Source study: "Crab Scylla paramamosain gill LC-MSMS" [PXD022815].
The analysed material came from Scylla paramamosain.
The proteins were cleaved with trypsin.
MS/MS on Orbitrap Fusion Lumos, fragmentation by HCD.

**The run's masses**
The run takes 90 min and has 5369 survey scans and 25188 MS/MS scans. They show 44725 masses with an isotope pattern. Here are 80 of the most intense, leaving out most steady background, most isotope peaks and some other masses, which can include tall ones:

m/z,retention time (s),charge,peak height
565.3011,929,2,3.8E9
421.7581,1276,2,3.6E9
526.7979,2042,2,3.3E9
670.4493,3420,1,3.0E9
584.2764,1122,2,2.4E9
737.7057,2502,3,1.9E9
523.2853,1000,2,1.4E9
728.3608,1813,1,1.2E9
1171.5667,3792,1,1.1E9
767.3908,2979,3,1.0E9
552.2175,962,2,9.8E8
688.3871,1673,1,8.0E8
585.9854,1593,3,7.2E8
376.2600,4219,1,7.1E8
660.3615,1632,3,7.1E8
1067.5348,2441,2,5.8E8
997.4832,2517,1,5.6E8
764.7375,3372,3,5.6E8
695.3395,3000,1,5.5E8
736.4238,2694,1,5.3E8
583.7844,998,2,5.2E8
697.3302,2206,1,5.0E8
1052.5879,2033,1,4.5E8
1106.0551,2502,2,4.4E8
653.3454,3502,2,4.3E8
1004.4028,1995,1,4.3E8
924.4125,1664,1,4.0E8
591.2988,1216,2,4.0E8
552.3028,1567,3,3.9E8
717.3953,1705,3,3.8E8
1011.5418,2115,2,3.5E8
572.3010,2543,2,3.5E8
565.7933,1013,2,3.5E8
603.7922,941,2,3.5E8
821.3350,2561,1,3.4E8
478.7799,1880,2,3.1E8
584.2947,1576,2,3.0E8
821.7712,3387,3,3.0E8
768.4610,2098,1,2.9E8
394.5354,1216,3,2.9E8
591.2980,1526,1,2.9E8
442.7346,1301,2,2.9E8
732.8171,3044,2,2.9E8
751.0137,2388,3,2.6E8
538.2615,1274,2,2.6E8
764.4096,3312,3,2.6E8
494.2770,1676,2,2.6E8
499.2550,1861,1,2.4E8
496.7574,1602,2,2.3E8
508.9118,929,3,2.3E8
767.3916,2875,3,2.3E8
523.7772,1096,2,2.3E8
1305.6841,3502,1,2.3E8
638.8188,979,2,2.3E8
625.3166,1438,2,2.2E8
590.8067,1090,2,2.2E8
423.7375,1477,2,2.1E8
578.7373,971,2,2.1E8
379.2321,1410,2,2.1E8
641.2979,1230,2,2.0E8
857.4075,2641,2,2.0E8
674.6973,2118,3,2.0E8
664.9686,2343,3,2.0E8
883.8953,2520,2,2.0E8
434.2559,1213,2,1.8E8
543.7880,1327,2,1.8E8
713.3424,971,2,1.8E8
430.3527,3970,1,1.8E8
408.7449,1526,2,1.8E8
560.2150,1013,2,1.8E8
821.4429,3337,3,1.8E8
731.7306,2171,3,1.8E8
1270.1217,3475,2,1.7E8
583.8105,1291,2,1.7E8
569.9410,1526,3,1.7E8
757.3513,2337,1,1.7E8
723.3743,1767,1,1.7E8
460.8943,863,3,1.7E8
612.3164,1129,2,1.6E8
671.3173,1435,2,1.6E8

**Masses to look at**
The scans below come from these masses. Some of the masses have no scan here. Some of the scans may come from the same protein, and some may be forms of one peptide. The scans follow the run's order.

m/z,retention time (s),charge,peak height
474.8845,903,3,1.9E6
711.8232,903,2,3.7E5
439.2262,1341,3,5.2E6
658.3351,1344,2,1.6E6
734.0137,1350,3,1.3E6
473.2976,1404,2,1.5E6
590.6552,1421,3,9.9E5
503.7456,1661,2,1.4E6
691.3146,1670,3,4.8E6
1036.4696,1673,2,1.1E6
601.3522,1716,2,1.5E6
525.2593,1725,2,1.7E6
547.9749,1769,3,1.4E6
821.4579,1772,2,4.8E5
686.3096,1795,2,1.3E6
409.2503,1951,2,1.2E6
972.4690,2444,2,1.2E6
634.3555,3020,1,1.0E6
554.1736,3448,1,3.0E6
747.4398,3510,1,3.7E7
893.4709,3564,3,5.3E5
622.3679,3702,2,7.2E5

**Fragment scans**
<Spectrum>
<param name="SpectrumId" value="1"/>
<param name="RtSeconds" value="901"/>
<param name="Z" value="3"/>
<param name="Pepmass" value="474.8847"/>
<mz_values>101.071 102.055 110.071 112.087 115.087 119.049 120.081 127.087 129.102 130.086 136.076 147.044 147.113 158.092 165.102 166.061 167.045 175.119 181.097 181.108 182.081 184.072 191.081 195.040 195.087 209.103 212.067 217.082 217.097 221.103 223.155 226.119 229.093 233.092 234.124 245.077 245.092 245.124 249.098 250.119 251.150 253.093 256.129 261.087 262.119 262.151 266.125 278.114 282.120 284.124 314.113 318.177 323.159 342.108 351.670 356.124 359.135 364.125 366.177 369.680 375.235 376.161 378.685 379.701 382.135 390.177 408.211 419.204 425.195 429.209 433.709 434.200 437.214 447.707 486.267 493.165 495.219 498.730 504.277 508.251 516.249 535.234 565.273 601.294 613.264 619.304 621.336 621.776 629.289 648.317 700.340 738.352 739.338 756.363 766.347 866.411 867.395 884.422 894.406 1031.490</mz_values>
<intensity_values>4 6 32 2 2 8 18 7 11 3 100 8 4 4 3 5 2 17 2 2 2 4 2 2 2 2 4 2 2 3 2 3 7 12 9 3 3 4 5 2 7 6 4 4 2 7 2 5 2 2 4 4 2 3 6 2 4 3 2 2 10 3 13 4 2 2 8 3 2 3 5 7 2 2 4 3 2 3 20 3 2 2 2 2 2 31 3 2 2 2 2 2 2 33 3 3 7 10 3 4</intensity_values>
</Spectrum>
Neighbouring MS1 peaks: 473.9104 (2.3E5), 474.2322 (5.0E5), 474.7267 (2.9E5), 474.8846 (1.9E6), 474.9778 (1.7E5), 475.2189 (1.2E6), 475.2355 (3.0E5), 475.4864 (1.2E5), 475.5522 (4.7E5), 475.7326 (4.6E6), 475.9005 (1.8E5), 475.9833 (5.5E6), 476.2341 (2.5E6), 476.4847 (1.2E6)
Best hit: YNNFQHDELSR, probability 0.99
Ion assignments:
  101.07 immonium Q
  102.06 immonium E
  110.07 immonium H
  112.09 immonium R-NH3
  120.08 immonium F
  136.08 immonium Y
  158.09 y1-NH3
  175.12 y1
  217.08 internal DE-CO
  229.09 internal NN
  234.12 internal NF-CO
  245.08 internal DE
  245.12 y2-NH3
  250.12 a2
  253.09 internal HD
  261.09 b2-NH3
  262.12 internal NF
  262.15 y2
  266.13 internal QH
  278.11 b2
  364.13 internal HDE-H2O
  369.68 y6-H2O²⁺
  375.24 y3
  376.16 internal NNF
  378.69 y6²⁺
  382.14 internal HDE
  390.18 internal NFQ
  433.71 y7-H2O²⁺
  434.20 y7-NH3²⁺
  486.27 y4-H2O
  495.22 internal HDEL
  504.28 y4
  516.25 y8²⁺
  601.29 y5-H2O
  619.30 y5
  621.78 y10-NH3²⁺
  738.35 y6-H2O
  739.34 y6-NH3
  756.36 y6
  866.41 y7-H2O
  867.40 y7-NH3
  884.42 y7
  1031.49 y8
Further peaks fit a co-eluting peptide: IHDAIAHGYVEDEQGNK, 4+, precursor 474.73. Ions: y1 147.11, b2 251.15, y3 318.18, b3 366.18, b4 437.21, b6 621.34

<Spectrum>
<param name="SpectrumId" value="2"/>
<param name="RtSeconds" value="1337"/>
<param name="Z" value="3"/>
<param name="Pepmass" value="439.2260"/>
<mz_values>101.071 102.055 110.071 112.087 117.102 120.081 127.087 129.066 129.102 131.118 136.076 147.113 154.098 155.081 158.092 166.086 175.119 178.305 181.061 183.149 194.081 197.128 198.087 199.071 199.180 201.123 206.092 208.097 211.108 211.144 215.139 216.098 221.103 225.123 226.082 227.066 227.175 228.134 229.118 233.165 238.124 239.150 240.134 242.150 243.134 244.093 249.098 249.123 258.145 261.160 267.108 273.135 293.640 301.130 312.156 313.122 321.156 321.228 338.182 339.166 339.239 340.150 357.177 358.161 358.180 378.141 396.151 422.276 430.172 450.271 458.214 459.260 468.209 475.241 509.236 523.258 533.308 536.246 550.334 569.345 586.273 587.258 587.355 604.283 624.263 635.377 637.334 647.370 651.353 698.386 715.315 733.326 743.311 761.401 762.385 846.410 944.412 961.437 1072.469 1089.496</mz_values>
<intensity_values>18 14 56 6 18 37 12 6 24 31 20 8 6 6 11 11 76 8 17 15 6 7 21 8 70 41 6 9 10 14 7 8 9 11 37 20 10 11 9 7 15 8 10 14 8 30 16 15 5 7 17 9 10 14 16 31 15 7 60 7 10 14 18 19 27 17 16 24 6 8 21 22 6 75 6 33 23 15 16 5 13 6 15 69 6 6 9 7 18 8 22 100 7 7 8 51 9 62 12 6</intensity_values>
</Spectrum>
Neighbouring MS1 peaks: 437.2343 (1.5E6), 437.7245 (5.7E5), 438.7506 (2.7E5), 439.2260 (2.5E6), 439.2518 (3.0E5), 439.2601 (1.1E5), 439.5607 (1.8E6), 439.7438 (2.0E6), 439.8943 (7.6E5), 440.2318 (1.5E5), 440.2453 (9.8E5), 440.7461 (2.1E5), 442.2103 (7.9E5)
Best hit: ILQDIEEHYR, probability 0.99
Ion assignments:
  101.07 immonium Q
  102.06 immonium E
  110.07 immonium H
  112.09 immonium R-NH3
  136.08 immonium Y
  158.09 y1-NH3
  175.12 y1
  199.18 a2
  201.12 internal DI-CO
  215.14 internal IE-CO
  216.10 internal QD-CO
  225.12 internal IE-H2O
  227.18 b2
  229.12 internal DI
  238.12 y3²⁺
  242.15 internal LQ
  243.13 internal IE
  244.09 internal QD
  249.10 internal EH-H2O
  267.11 internal EH
  273.14 internal HY-CO
  293.64 y4-H2O²⁺
  301.13 internal HY
  321.16 y2-NH3
  338.18 y2
  357.18 internal LQD
  358.16 y5-H2O²⁺
  378.14 internal EEH-H2O
  396.15 internal EEH
  430.17 internal EHY
  458.21 y3-NH3
  475.24 y3
  509.24 internal IEEH
  536.25 y8-H2O²⁺
  586.27 y4-H2O
  587.26 y4-NH3
  604.28 y4
  715.32 y5-H2O
  733.33 y5
  846.41 y6
  944.41 y7-NH3
  961.44 y7
  1072.47 y8-NH3
  1089.50 y8

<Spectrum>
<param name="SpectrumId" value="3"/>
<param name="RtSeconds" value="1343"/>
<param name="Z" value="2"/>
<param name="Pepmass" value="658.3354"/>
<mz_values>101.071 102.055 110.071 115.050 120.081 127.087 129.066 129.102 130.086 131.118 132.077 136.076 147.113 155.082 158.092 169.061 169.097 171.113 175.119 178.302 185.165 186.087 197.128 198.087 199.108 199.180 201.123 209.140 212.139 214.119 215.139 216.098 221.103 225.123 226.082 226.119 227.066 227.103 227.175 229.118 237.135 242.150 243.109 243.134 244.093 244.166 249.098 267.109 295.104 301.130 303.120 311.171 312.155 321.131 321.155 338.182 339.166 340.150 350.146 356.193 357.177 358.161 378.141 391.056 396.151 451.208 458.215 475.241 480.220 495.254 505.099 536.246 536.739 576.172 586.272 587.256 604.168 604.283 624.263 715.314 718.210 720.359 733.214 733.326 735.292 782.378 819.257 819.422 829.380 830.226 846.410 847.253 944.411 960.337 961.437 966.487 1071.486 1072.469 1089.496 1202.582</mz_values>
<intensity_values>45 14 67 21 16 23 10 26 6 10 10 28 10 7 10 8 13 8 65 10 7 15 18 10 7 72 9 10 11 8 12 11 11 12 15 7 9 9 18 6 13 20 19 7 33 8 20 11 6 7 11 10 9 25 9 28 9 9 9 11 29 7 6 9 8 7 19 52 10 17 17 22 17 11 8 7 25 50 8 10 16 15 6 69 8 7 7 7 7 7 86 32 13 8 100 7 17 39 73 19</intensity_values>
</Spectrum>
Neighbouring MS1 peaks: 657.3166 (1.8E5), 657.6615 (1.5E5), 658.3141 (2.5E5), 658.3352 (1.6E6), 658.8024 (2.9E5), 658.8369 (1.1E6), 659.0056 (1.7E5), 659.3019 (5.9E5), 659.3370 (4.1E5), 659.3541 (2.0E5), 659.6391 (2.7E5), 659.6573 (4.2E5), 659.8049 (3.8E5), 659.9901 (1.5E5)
The same neutral mass as scan 2, at another charge and at about the same time. Recurring here: scan 2's y1, y2, y3, y4, y5, y6, y7 and y8.
Best hit: ILQDIEEHYR, probability 0.99
Ion assignments:
  101.07 immonium Q
  102.06 immonium E
  110.07 immonium H
  136.08 immonium Y
  158.09 y1-NH3
  175.12 y1
  199.18 a2
  201.12 internal DI-CO
  215.14 internal IE-CO
  216.10 internal QD-CO
  225.12 internal IE-H2O
  227.18 b2
  229.12 internal DI
  242.15 internal LQ
  243.13 internal IE
  244.09 internal QD
  249.10 internal EH-H2O
  267.11 internal EH
  301.13 internal HY
  321.16 y2-NH3
  338.18 y2
  357.18 internal LQD
  358.16 y5-H2O²⁺
  378.14 internal EEH-H2O
  396.15 internal EEH
  458.22 y3-NH3
  475.24 y3
  536.25 y8-H2O²⁺
  536.74 y8-NH3²⁺
  586.27 y4-H2O
  587.26 y4-NH3
  604.28 y4
  715.31 y5-H2O
  733.33 y5
  829.38 y6-NH3
  846.41 y6
  944.41 y7-NH3
  961.44 y7
  1071.49 y8-H2O
  1072.47 y8-NH3
  1089.50 y8
  1202.58 y9

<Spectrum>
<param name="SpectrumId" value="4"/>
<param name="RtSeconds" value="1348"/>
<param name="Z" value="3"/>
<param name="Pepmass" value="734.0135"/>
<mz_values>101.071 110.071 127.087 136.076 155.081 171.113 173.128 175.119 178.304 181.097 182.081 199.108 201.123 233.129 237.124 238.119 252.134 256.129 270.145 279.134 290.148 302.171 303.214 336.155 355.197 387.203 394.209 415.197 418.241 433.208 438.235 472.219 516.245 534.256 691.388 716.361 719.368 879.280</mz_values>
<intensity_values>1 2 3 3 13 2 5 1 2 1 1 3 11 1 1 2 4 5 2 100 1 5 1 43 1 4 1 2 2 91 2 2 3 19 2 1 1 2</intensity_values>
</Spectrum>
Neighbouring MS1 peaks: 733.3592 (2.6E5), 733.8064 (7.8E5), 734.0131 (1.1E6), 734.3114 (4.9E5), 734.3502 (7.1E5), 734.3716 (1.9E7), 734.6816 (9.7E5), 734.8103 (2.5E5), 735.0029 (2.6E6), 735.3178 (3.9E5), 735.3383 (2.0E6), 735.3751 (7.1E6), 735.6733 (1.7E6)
Best hit: EDGLHPGDQQYLQSVDDRK, probability 0.60
Ion assignments:
  101.07 immonium Q
  110.07 immonium H
  136.08 immonium Y
  303.21 y2
  418.24 y3
  516.25 y4-NH3
  719.37 y6

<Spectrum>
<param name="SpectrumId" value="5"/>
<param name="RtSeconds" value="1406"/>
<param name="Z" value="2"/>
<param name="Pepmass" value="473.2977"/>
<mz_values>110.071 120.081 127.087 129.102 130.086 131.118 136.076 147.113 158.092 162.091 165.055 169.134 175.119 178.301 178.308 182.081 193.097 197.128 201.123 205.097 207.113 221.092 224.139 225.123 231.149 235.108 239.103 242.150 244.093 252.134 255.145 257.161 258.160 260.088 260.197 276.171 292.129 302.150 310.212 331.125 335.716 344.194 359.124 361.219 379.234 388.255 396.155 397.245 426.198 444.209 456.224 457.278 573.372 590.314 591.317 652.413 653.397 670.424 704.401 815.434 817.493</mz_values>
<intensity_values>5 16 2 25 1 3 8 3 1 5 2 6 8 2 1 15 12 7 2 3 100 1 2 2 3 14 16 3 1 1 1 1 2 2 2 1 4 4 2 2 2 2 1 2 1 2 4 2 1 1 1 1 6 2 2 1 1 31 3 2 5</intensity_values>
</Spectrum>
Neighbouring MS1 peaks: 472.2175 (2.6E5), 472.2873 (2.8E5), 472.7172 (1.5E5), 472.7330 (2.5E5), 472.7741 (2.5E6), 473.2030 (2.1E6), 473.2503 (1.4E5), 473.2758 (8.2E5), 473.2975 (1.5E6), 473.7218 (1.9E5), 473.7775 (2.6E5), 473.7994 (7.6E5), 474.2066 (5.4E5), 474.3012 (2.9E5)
Best hit: KFPVISVR, probability 0.99
Ion assignments:
  120.08 immonium F
  158.09 y1-NH3
  175.12 y1
  257.16 y2-NH3
  258.16 b2-H2O
  276.17 b2
  310.21 internal PVI
  335.72 y6²⁺
  344.19 y3-NH3
  361.22 y3
  397.25 internal PVIS
  457.28 y4-NH3
  573.37 y5
  652.41 y6-H2O
  653.40 y6-NH3
  670.42 y6
  817.49 y7

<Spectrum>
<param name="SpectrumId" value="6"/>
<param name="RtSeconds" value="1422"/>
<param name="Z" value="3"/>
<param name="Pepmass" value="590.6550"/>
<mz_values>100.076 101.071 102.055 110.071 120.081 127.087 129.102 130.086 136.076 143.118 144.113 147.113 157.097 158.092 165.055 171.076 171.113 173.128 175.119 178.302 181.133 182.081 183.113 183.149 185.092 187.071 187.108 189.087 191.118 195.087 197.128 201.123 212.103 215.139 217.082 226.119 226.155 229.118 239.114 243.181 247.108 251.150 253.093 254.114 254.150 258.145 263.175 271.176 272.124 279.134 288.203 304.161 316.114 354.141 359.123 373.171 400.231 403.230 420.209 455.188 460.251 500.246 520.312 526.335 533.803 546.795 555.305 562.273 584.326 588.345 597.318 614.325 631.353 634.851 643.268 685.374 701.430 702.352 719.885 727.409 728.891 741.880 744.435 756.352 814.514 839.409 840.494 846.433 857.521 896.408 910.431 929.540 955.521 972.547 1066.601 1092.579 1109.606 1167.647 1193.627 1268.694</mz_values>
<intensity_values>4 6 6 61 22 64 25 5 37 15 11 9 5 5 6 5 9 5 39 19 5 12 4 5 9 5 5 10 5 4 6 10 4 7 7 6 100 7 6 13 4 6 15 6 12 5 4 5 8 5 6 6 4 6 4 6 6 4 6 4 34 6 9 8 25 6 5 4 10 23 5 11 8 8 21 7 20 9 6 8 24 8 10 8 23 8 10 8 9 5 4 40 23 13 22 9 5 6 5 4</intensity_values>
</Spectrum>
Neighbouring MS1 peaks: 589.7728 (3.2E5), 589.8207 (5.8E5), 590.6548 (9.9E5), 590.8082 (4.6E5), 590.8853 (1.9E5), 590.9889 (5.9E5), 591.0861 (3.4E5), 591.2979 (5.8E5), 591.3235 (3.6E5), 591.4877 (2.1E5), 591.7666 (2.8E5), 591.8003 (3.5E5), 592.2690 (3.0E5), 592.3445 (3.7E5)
Best hit: no reliable match

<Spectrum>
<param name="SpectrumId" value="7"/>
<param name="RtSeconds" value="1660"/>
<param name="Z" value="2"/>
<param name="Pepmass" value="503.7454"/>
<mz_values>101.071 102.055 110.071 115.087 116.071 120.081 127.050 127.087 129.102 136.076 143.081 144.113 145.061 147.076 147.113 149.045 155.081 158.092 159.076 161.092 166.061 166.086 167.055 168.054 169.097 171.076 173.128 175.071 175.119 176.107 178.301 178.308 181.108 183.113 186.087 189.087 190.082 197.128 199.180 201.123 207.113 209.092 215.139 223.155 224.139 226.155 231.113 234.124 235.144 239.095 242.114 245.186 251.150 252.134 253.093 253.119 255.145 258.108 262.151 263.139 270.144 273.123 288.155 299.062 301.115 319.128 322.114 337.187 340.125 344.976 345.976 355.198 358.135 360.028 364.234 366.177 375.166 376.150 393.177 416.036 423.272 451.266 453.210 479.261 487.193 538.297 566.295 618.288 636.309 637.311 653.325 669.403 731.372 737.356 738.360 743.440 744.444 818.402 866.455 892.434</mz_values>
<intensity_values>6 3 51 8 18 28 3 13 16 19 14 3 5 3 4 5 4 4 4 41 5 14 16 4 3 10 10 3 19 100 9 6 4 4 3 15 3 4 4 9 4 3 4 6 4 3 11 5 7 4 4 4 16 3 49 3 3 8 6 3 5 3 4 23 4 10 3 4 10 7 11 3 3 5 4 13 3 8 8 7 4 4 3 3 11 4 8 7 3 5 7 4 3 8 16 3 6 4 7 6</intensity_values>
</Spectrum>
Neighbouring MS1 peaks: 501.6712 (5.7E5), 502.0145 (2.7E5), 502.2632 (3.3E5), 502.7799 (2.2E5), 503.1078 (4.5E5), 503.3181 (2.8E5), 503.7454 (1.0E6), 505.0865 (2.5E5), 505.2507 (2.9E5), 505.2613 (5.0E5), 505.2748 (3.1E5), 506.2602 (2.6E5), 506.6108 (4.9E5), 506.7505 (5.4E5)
Best hit: TSSLIHDSF, probability 0.70
Ion assignments:
  110.07 immonium H
  120.08 immonium F
  161.09 a2
  166.09 y1
  171.08 b2-H2O
  189.09 b2
  253.12 y2
  258.11 b3-H2O
  270.14 internal SSL-H2O
  288.16 internal SSL
  322.11 internal HDS-H2O
  340.13 internal HDS
  364.23 internal LIH
  366.18 internal IHD
  451.27 internal SLIH
  453.21 internal IHDS
  479.26 internal LIHD
  487.19 y4-H2O
  618.29 y5
  731.37 y6
  818.40 y7

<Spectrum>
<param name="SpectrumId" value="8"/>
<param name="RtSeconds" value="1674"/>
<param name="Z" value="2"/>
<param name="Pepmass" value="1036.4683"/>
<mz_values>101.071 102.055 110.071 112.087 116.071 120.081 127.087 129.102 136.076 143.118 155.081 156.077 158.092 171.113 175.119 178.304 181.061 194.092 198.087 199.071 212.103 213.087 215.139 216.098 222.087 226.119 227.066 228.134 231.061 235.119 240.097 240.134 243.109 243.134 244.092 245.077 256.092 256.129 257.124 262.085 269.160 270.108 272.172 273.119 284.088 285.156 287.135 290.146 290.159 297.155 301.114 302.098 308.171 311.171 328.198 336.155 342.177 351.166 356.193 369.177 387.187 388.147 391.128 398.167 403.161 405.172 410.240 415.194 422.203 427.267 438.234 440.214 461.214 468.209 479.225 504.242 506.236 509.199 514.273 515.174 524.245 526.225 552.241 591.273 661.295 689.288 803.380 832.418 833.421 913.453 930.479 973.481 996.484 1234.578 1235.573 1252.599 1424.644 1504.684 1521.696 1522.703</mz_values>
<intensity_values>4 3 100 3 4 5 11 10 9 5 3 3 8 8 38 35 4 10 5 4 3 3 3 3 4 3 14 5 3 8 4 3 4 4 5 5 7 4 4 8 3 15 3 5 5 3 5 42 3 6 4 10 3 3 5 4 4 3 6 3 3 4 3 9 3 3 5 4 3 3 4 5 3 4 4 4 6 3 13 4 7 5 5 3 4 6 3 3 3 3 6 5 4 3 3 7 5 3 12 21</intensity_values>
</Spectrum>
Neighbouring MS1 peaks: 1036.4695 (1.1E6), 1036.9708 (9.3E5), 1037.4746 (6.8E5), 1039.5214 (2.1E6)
Best hit: EDGLHPGDQQYLQSVDDR, probability 0.99
Ion assignments:
  101.07 immonium Q
  102.06 a1
  110.07 immonium H
  112.09 immonium R-NH3
  136.08 immonium Y
  158.09 y1-NH3
  175.12 y1
  227.07 b2-H2O
  245.08 b2
  270.11 internal PGD
  273.12 y2-NH3
  284.09 b3-H2O
  290.15 y2
  301.11 internal GDQ
  302.10 b3
  308.17 internal GLH
  388.15 y3-NH3
  398.17 internal PGDQ
  405.17 y3
  504.24 y4
  524.25 a5
  526.23 internal PGDQQ
  552.24 b5
  591.27 y5
  689.29 internal PGDQQY
  832.42 y7
  1234.58 y10-NH3
  1235.57 y10-NH3 13C

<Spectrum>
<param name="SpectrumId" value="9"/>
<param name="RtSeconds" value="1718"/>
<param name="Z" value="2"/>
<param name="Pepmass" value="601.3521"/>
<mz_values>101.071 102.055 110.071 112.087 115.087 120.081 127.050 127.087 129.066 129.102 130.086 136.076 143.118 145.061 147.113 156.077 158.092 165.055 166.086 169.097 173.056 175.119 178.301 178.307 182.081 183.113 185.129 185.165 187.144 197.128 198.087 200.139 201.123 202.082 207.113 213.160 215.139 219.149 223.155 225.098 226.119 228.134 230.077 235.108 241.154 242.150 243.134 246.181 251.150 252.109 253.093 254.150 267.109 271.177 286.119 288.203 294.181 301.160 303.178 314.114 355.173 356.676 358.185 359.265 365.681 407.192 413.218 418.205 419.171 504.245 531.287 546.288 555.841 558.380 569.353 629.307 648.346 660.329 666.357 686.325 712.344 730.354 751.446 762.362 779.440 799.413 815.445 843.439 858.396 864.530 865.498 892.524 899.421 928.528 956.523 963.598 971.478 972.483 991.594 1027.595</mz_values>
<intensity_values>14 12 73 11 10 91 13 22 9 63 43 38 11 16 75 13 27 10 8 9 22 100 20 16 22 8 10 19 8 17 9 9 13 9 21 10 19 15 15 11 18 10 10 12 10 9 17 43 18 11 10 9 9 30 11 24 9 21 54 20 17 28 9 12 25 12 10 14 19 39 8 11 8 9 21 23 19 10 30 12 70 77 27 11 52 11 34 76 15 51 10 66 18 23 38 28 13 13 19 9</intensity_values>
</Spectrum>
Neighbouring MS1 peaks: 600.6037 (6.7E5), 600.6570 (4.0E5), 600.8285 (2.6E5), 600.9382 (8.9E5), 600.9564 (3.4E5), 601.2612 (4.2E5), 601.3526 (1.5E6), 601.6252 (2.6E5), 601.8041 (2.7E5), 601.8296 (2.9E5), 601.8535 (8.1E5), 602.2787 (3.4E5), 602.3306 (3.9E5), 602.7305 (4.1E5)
Best hit: M[+15.9949]RDPITILVK, probability 0.99
Ion assignments:
  112.09 immonium R-NH3
  129.10 y1-H2O
  130.09 y1-NH3
  147.11 y1
  246.18 y2
  355.17 b3-CH4SO
  356.68 b6-H2O²⁺
  359.27 y3
  365.68 b6²⁺
  413.22 b7-H2O²⁺
  419.17 b3
  569.35 prec-CH4SO²⁺
  629.31 b5
  666.36 b6-CH4SO
  712.34 b6-H2O
  730.35 b6
  779.44 b7-CH4SO
  815.45 a7
  843.44 b7
  892.52 b8-CH4SO
  928.53 a8
  956.52 b8
  991.59 b9-CH4SO

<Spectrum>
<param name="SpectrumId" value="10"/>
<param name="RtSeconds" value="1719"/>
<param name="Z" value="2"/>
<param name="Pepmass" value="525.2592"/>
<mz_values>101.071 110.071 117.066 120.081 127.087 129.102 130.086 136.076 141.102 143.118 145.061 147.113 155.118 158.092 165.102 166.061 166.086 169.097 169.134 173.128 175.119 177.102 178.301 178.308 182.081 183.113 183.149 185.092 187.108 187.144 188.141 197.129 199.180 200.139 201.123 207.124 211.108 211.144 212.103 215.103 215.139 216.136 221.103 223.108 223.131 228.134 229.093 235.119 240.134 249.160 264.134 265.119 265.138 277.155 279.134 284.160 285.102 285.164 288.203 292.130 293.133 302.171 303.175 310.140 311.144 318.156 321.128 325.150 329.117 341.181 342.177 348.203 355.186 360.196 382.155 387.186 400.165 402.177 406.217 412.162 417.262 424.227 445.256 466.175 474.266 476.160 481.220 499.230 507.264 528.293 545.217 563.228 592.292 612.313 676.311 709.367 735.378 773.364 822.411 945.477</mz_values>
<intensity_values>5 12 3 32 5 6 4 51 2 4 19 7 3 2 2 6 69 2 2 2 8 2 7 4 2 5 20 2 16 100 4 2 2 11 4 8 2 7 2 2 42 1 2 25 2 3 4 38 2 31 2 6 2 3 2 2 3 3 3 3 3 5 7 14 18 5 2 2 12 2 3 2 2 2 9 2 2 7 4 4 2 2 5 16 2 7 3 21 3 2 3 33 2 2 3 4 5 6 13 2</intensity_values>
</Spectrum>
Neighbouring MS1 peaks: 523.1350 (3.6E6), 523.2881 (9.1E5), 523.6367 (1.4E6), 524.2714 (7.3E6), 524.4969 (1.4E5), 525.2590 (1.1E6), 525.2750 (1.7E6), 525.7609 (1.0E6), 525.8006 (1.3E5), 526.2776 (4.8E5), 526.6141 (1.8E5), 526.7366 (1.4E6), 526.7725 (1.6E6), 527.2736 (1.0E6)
Best hit: IYPLPHM[+15.9949]Y, probability 0.85
Ion assignments:
  110.07 immonium H
  136.08 immonium Y
  182.08 y1
  249.16 a2
  265.12 y2-CH4SO
  277.16 b2
  329.12 y2
  355.19 y6-CH4SO²⁺
  387.19 y6²⁺
  402.18 y3-CH4SO
  466.18 y3
  499.23 y4-CH4SO
  545.22 y4-H2O
  563.23 y4
  612.31 y5-CH4SO
  676.31 y5
  709.37 y6-CH4SO
  773.36 y6

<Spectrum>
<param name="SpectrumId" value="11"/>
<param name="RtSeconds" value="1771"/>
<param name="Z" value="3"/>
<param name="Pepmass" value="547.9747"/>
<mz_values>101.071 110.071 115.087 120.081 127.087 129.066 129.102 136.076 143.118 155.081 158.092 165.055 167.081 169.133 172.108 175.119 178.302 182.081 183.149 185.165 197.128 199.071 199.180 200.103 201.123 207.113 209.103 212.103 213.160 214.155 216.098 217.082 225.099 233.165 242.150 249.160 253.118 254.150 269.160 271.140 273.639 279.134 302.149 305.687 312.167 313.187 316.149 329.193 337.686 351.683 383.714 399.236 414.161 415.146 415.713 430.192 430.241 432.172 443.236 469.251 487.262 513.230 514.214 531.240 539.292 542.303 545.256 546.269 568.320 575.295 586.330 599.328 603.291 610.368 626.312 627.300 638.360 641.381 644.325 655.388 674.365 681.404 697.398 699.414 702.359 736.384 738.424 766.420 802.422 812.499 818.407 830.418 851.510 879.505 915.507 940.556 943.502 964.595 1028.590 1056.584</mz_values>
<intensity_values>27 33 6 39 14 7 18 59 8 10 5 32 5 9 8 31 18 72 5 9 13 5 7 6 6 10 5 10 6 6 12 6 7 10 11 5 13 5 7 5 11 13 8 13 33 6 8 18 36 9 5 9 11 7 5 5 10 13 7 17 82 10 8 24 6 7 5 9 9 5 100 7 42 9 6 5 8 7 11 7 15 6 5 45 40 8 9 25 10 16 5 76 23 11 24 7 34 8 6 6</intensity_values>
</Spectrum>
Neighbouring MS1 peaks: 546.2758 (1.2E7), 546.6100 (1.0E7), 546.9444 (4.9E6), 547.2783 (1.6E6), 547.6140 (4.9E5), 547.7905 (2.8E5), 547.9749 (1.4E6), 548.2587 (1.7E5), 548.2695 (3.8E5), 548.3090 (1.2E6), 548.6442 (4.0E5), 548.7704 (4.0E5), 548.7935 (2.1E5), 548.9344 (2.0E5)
Best hit: RLEM[+15.9949]GVQIIVGTPGR, probability 0.99
Ion assignments:
  101.07 immonium Q
  127.09 b2-NH3²⁺
  155.08 internal PG
  158.09 y1-NH3
  175.12 y1
  185.17 internal IV-CO
  207.11 y4-NH3²⁺
  213.16 internal IV
  214.16 internal QI-CO
  242.15 internal QI
  273.64 b4²⁺
  302.15 b5²⁺
  312.17 y3-NH3
  329.19 y3
  351.68 b6²⁺
  399.24 b3
  415.71 b7²⁺
  430.24 y4
  469.25 y5-H2O
  487.26 y5
  539.29 b5-CH4SO
  542.30 prec-NH3³⁺
  546.27 b4
  568.32 y6-H2O
  575.30 a5
  586.33 y6
  603.29 b5
  638.36 b6-CH4SO
  674.37 a6
  681.40 y7-H2O
  699.41 y7
  702.36 b6
  766.42 b7-CH4SO
  802.42 a7
  812.50 y8
  830.42 b7
  879.51 b8-CH4SO
  915.51 a8
  940.56 y9
  943.50 b8
  1028.59 a9
  1056.58 b9

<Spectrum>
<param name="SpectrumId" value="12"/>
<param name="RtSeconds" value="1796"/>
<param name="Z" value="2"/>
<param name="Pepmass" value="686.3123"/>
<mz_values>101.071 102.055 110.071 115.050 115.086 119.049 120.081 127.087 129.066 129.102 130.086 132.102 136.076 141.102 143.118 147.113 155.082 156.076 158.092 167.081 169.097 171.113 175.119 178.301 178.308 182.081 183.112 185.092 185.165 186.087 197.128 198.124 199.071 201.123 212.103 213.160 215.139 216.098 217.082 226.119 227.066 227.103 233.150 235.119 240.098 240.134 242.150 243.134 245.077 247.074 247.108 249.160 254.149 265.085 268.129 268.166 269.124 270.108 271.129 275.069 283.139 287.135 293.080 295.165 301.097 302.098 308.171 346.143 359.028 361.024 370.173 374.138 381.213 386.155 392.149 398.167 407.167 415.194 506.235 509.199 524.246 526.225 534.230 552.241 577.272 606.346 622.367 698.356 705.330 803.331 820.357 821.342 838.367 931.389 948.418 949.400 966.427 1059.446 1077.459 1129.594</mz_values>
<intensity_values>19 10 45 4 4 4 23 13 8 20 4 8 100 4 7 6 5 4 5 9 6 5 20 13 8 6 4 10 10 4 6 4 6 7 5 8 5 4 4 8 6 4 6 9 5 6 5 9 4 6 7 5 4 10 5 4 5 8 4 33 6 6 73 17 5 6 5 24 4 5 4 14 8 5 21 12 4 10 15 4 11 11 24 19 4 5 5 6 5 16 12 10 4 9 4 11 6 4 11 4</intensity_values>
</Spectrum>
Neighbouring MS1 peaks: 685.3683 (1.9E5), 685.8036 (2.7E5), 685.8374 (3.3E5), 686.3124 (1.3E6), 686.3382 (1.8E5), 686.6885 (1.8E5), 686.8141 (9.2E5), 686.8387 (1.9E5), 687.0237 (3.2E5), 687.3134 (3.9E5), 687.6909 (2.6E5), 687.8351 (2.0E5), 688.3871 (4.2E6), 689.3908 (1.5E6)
Compared with scan 8, the neutral mass is about 700.31 Da lighter. Shared peaks include scan 8's b2, b3 and b5. Moved by the same mass: scan 8's y7 to 132.10 (y1 here).
Best hit: EDGLHPGDQQYL, probability 0.99
Ion assignments:
  101.07 immonium Q
  102.06 a1
  110.07 immonium H
  132.10 y1
  136.08 immonium Y
  217.08 a2
  227.07 b2-H2O
  245.08 b2
  270.11 internal PGD
  295.17 y2
  302.10 b3
  308.17 internal GLH
  398.17 internal PGDQ
  407.17 internal HPGD
  524.25 a5
  526.23 internal PGDQQ
  534.23 b5-H2O
  552.24 b5
  803.33 b8-H2O
  821.34 b8
  931.39 b9-H2O
  949.40 b9
  1059.45 b10-H2O
  1077.46 b10

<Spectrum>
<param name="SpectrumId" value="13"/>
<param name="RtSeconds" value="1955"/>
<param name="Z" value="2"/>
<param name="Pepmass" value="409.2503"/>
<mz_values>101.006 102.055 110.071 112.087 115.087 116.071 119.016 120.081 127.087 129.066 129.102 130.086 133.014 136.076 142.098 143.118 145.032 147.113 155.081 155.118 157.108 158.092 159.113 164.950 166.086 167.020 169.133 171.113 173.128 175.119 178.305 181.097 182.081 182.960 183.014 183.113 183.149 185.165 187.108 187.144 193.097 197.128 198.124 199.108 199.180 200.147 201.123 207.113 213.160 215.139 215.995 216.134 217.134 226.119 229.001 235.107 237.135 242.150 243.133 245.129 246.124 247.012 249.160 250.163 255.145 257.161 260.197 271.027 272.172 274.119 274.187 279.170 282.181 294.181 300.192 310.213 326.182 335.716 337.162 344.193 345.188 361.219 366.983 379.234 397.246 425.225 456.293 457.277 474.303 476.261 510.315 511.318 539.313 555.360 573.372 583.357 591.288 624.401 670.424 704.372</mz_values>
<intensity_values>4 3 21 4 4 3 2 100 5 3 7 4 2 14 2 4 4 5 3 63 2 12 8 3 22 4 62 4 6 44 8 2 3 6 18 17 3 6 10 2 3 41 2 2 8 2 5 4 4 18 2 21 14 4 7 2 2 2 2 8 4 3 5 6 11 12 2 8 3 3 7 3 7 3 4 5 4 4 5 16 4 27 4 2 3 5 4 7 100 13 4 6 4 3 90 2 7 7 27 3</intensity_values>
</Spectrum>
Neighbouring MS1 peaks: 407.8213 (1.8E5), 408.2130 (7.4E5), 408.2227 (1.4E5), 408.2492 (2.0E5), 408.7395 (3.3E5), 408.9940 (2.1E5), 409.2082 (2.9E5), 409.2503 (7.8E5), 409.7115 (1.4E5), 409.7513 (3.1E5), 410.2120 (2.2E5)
Against scan 5, the neutral mass is about 128.09 Da lighter. The peaks in common include that scan's y1, y3, y5, y6 and y6²⁺.
Best hit: FPVISVR, probability 0.99
Ion assignments:
  112.09 immonium R-NH3
  120.08 immonium F
  157.11 y1-H2O
  158.09 y1-NH3
  159.11 internal SV-CO
  169.13 internal PV-CO
  173.13 internal IS-CO
  175.12 y1
  183.11 internal IS-H2O
  185.17 internal VI-CO
  187.11 internal SV
  197.13 internal PV
  201.12 internal IS
  213.16 internal VI
  217.13 a2
  245.13 b2
  257.16 y2-NH3
  274.19 y2
  282.18 internal VIS-H2O
  300.19 internal VIS
  310.21 internal PVI
  326.18 b3-H2O
  335.72 y6²⁺
  344.19 b3
  361.22 y3
  397.25 internal PVIS
  456.29 y4-H2O
  457.28 b4
  474.30 y4
  555.36 y5-H2O
  573.37 y5
  670.42 y6

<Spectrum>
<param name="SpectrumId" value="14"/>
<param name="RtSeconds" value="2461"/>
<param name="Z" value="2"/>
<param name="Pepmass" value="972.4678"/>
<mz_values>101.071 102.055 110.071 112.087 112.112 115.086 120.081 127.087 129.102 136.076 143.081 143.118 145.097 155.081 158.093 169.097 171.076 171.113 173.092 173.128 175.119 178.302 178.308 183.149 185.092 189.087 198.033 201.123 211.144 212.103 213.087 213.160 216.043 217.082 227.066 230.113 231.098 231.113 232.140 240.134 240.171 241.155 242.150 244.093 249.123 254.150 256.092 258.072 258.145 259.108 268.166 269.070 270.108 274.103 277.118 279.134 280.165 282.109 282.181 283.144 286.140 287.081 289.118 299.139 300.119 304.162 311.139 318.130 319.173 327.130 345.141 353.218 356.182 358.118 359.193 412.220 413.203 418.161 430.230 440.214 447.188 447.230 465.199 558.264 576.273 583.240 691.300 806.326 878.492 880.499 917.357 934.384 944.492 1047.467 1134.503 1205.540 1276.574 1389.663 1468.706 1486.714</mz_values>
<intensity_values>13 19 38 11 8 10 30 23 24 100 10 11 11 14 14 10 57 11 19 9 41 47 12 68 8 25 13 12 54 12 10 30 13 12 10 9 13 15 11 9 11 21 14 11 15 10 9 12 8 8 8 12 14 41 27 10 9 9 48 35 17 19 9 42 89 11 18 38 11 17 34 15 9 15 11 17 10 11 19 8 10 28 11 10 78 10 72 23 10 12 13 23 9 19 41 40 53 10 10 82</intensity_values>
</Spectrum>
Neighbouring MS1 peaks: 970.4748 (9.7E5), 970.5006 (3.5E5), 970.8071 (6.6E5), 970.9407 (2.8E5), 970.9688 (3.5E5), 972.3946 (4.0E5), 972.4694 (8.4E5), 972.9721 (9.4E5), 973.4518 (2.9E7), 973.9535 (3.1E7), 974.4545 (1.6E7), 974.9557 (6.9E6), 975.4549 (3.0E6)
Best hit: ATDGLPLAASLQDDEQSGR, probability 0.99
Ion assignments:
  101.07 immonium Q
  102.06 immonium E
  112.09 immonium R-NH3
  145.10 a2
  155.08 b2-H2O
  158.09 y1-NH3
  173.09 b2
  175.12 y1
  212.10 internal AAS-H2O
  230.11 internal AAS
  232.14 y2
  256.09 internal TDG-H2O
  268.17 internal GLP
  270.11 b3-H2O
  274.10 internal TDG
  282.18 internal PLA
  286.14 internal DGL
  319.17 y3
  327.13 b4-H2O
  345.14 b4
  353.22 internal PLAA
  440.21 b5-H2O
  447.23 y4
  558.26 y5-H2O
  576.27 y5
  691.30 y6
  806.33 y7
  917.36 y8-NH3
  934.38 y8
  1047.47 y9
  1134.50 y10
  1205.54 y11
  1276.57 y12
  1389.66 y13
  1468.71 y14-H2O
  1486.71 y14

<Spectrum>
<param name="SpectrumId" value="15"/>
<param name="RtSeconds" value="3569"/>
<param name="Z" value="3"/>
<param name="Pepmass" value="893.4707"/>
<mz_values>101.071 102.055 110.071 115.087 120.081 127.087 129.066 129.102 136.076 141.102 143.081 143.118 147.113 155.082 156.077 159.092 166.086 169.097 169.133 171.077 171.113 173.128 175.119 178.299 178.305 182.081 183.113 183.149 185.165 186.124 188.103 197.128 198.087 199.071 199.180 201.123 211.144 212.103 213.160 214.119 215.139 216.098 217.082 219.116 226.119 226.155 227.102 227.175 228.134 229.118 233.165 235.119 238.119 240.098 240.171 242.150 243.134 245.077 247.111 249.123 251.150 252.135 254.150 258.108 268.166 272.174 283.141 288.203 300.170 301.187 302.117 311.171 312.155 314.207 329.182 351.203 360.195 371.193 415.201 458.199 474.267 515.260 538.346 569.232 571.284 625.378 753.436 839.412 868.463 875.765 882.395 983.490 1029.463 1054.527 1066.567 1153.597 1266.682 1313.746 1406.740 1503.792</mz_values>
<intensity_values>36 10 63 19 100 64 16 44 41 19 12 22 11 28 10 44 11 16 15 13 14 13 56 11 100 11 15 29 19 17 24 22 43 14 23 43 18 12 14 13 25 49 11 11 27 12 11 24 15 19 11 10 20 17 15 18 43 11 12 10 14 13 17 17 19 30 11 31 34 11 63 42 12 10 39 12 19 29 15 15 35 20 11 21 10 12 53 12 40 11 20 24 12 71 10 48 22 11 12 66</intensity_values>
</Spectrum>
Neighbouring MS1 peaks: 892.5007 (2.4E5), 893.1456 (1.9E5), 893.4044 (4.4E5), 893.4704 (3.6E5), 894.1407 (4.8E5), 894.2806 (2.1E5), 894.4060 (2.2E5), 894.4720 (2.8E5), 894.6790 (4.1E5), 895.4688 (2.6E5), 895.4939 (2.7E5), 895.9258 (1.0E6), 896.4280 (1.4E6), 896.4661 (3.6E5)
Best hit: NTLWILEQLPGM[+15.9949]IVADDQSHILR, probability 0.98
Ion assignments:
  101.07 immonium Q
  102.06 immonium E
  110.07 immonium H
  159.09 immonium W
  175.12 y1
  188.10 a2
  198.09 b2-H2O
  199.07 b2-NH3
  216.10 b2
  268.17 internal LPG
  288.20 y2
  301.19 a3
  302.12 internal PGM[+15.9949]
  311.17 b3-H2O
  312.16 b3-NH3
  329.18 b3
  360.20 internal M[+15.9949]IV
  371.19 internal LEQ
  415.20 internal LPGM[+15.9949]
  515.26 b4
  538.35 y4
  625.38 y5
  753.44 y6
  868.46 y7
  983.49 y8
  1054.53 y9
  1153.60 y10
  1266.68 y11
  1406.74 y13-CH4SO
  1503.79 y14-CH4SO

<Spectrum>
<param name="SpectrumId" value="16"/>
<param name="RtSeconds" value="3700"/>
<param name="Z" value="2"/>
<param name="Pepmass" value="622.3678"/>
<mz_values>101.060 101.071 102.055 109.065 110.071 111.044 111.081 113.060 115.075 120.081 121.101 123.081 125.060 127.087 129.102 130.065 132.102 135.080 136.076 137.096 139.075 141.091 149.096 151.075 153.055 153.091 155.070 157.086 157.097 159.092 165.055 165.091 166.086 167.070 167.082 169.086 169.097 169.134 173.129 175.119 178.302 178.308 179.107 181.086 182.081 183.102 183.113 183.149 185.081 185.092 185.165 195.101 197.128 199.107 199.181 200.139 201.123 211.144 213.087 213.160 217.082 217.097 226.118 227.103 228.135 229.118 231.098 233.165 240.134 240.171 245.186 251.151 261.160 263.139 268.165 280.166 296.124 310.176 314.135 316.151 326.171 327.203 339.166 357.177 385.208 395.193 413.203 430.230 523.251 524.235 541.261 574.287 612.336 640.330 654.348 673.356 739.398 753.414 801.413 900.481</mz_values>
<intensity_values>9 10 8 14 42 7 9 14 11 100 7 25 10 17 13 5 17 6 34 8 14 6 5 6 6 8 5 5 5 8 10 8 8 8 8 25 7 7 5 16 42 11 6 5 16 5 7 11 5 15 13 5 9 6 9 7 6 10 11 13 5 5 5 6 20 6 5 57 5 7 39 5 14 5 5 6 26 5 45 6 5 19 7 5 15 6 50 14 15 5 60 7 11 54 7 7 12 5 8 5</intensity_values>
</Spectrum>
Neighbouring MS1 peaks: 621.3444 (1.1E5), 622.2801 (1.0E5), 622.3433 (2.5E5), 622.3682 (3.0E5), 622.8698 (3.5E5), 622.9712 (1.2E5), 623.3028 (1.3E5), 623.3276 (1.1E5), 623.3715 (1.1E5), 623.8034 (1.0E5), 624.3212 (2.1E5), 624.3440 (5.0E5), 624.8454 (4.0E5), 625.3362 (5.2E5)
Best hit: FLPSEVQVVLL, probability 0.90
Ion assignments:
  101.07 immonium Q
  102.06 immonium E
  120.08 immonium F
  132.10 y1
  233.17 a2
  245.19 y2
  261.16 b2
  574.29 b5
  673.36 b6
  801.41 b7
  900.48 b8

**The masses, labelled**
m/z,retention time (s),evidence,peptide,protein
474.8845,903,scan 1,YNNFQHDELSR,Phospholipase B-like (A0AAW0TJR1)
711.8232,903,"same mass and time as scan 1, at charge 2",YNNFQHDELSR,Phospholipase B-like (A0AAW0TJR1)
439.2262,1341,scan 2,ILQDIEEHYR,Eukaryotic initiation factor 4A (A0AAW0U6S6)
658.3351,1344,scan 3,ILQDIEEHYR,Eukaryotic initiation factor 4A (A0AAW0U6S6)
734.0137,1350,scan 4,EDGLHPGDQQYLQSVDDRK (uncertain),"Succinate dehydrogenase [ubiquinone] iron-sulfur subunit, mitochondrial (A0AAW0TAL2), if the peptide is right"
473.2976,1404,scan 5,KFPVISVR,Phospholipase B-like (A0AAW0TJR1)
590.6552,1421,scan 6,unlabelled,-
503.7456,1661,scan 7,TSSLIHDSF (uncertain),"C-type lectin domain-containing protein (A0AAW0TXA8), if the peptide is right"
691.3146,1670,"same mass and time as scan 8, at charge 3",EDGLHPGDQQYLQSVDDR,"Succinate dehydrogenase [ubiquinone] iron-sulfur subunit, mitochondrial (A0AAW0TAL2)"
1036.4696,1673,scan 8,EDGLHPGDQQYLQSVDDR,"Succinate dehydrogenase [ubiquinone] iron-sulfur subunit, mitochondrial (A0AAW0TAL2)"
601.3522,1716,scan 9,M[+15.9949]RDPITILVK,Eukaryotic initiation factor 4A (A0AAW0U6S6)
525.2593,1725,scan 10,IYPLPHM[+15.9949]Y,"Succinate dehydrogenase [ubiquinone] iron-sulfur subunit, mitochondrial (A0AAW0TAL2)"
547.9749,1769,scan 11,RLEM[+15.9949]GVQIIVGTPGR,Eukaryotic initiation factor 4A (A0AAW0U6S6)
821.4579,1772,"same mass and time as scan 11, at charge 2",RLEM[+15.9949]GVQIIVGTPGR,Eukaryotic initiation factor 4A (A0AAW0U6S6)
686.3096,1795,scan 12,EDGLHPGDQQYL,"Succinate dehydrogenase [ubiquinone] iron-sulfur subunit, mitochondrial (A0AAW0TAL2)"
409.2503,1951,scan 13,FPVISVR,Phospholipase B-like (A0AAW0TJR1)
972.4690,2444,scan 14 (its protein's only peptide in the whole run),ATDGLPLAASLQDDEQSGR,Vesicle-trafficking protein SEC22b-B (A0AAW0UBY0) (rests on one peptide)
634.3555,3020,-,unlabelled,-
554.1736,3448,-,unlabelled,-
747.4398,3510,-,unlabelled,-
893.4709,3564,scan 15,NTLWILEQLPGM[+15.9949]IVADDQSHILR,Phospholipase B-like (A0AAW0TJR1)
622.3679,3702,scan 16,FLPSEVQVVLL,Eukaryotic initiation factor 4A (A0AAW0U6S6)

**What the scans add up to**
- Scans 1, 5, 13 and 15: 4 peptides of Phospholipase B-like (O3P69_020097, A0AAW0TJR1). These scans cover residues 361-383, 446-456 and 545-552 of its 555 residues.
- Scans 2, 3, 9, 11 and 16: 4 peptides of Eukaryotic initiation factor 4A (O3P69_006592, A0AAW0U6S6). These scans cover residues 173-187, 228-238, 254-263 and 409-418 of its 432 residues.
- Scans 8, 10 and 12: 3 peptides of Succinate dehydrogenase [ubiquinone] iron-sulfur subunit, mitochondrial (O3P69_009280, A0AAW0TAL2). These scans cover residues 145-152 and 178-195 of its 306 residues. Scan 4 may belong here too.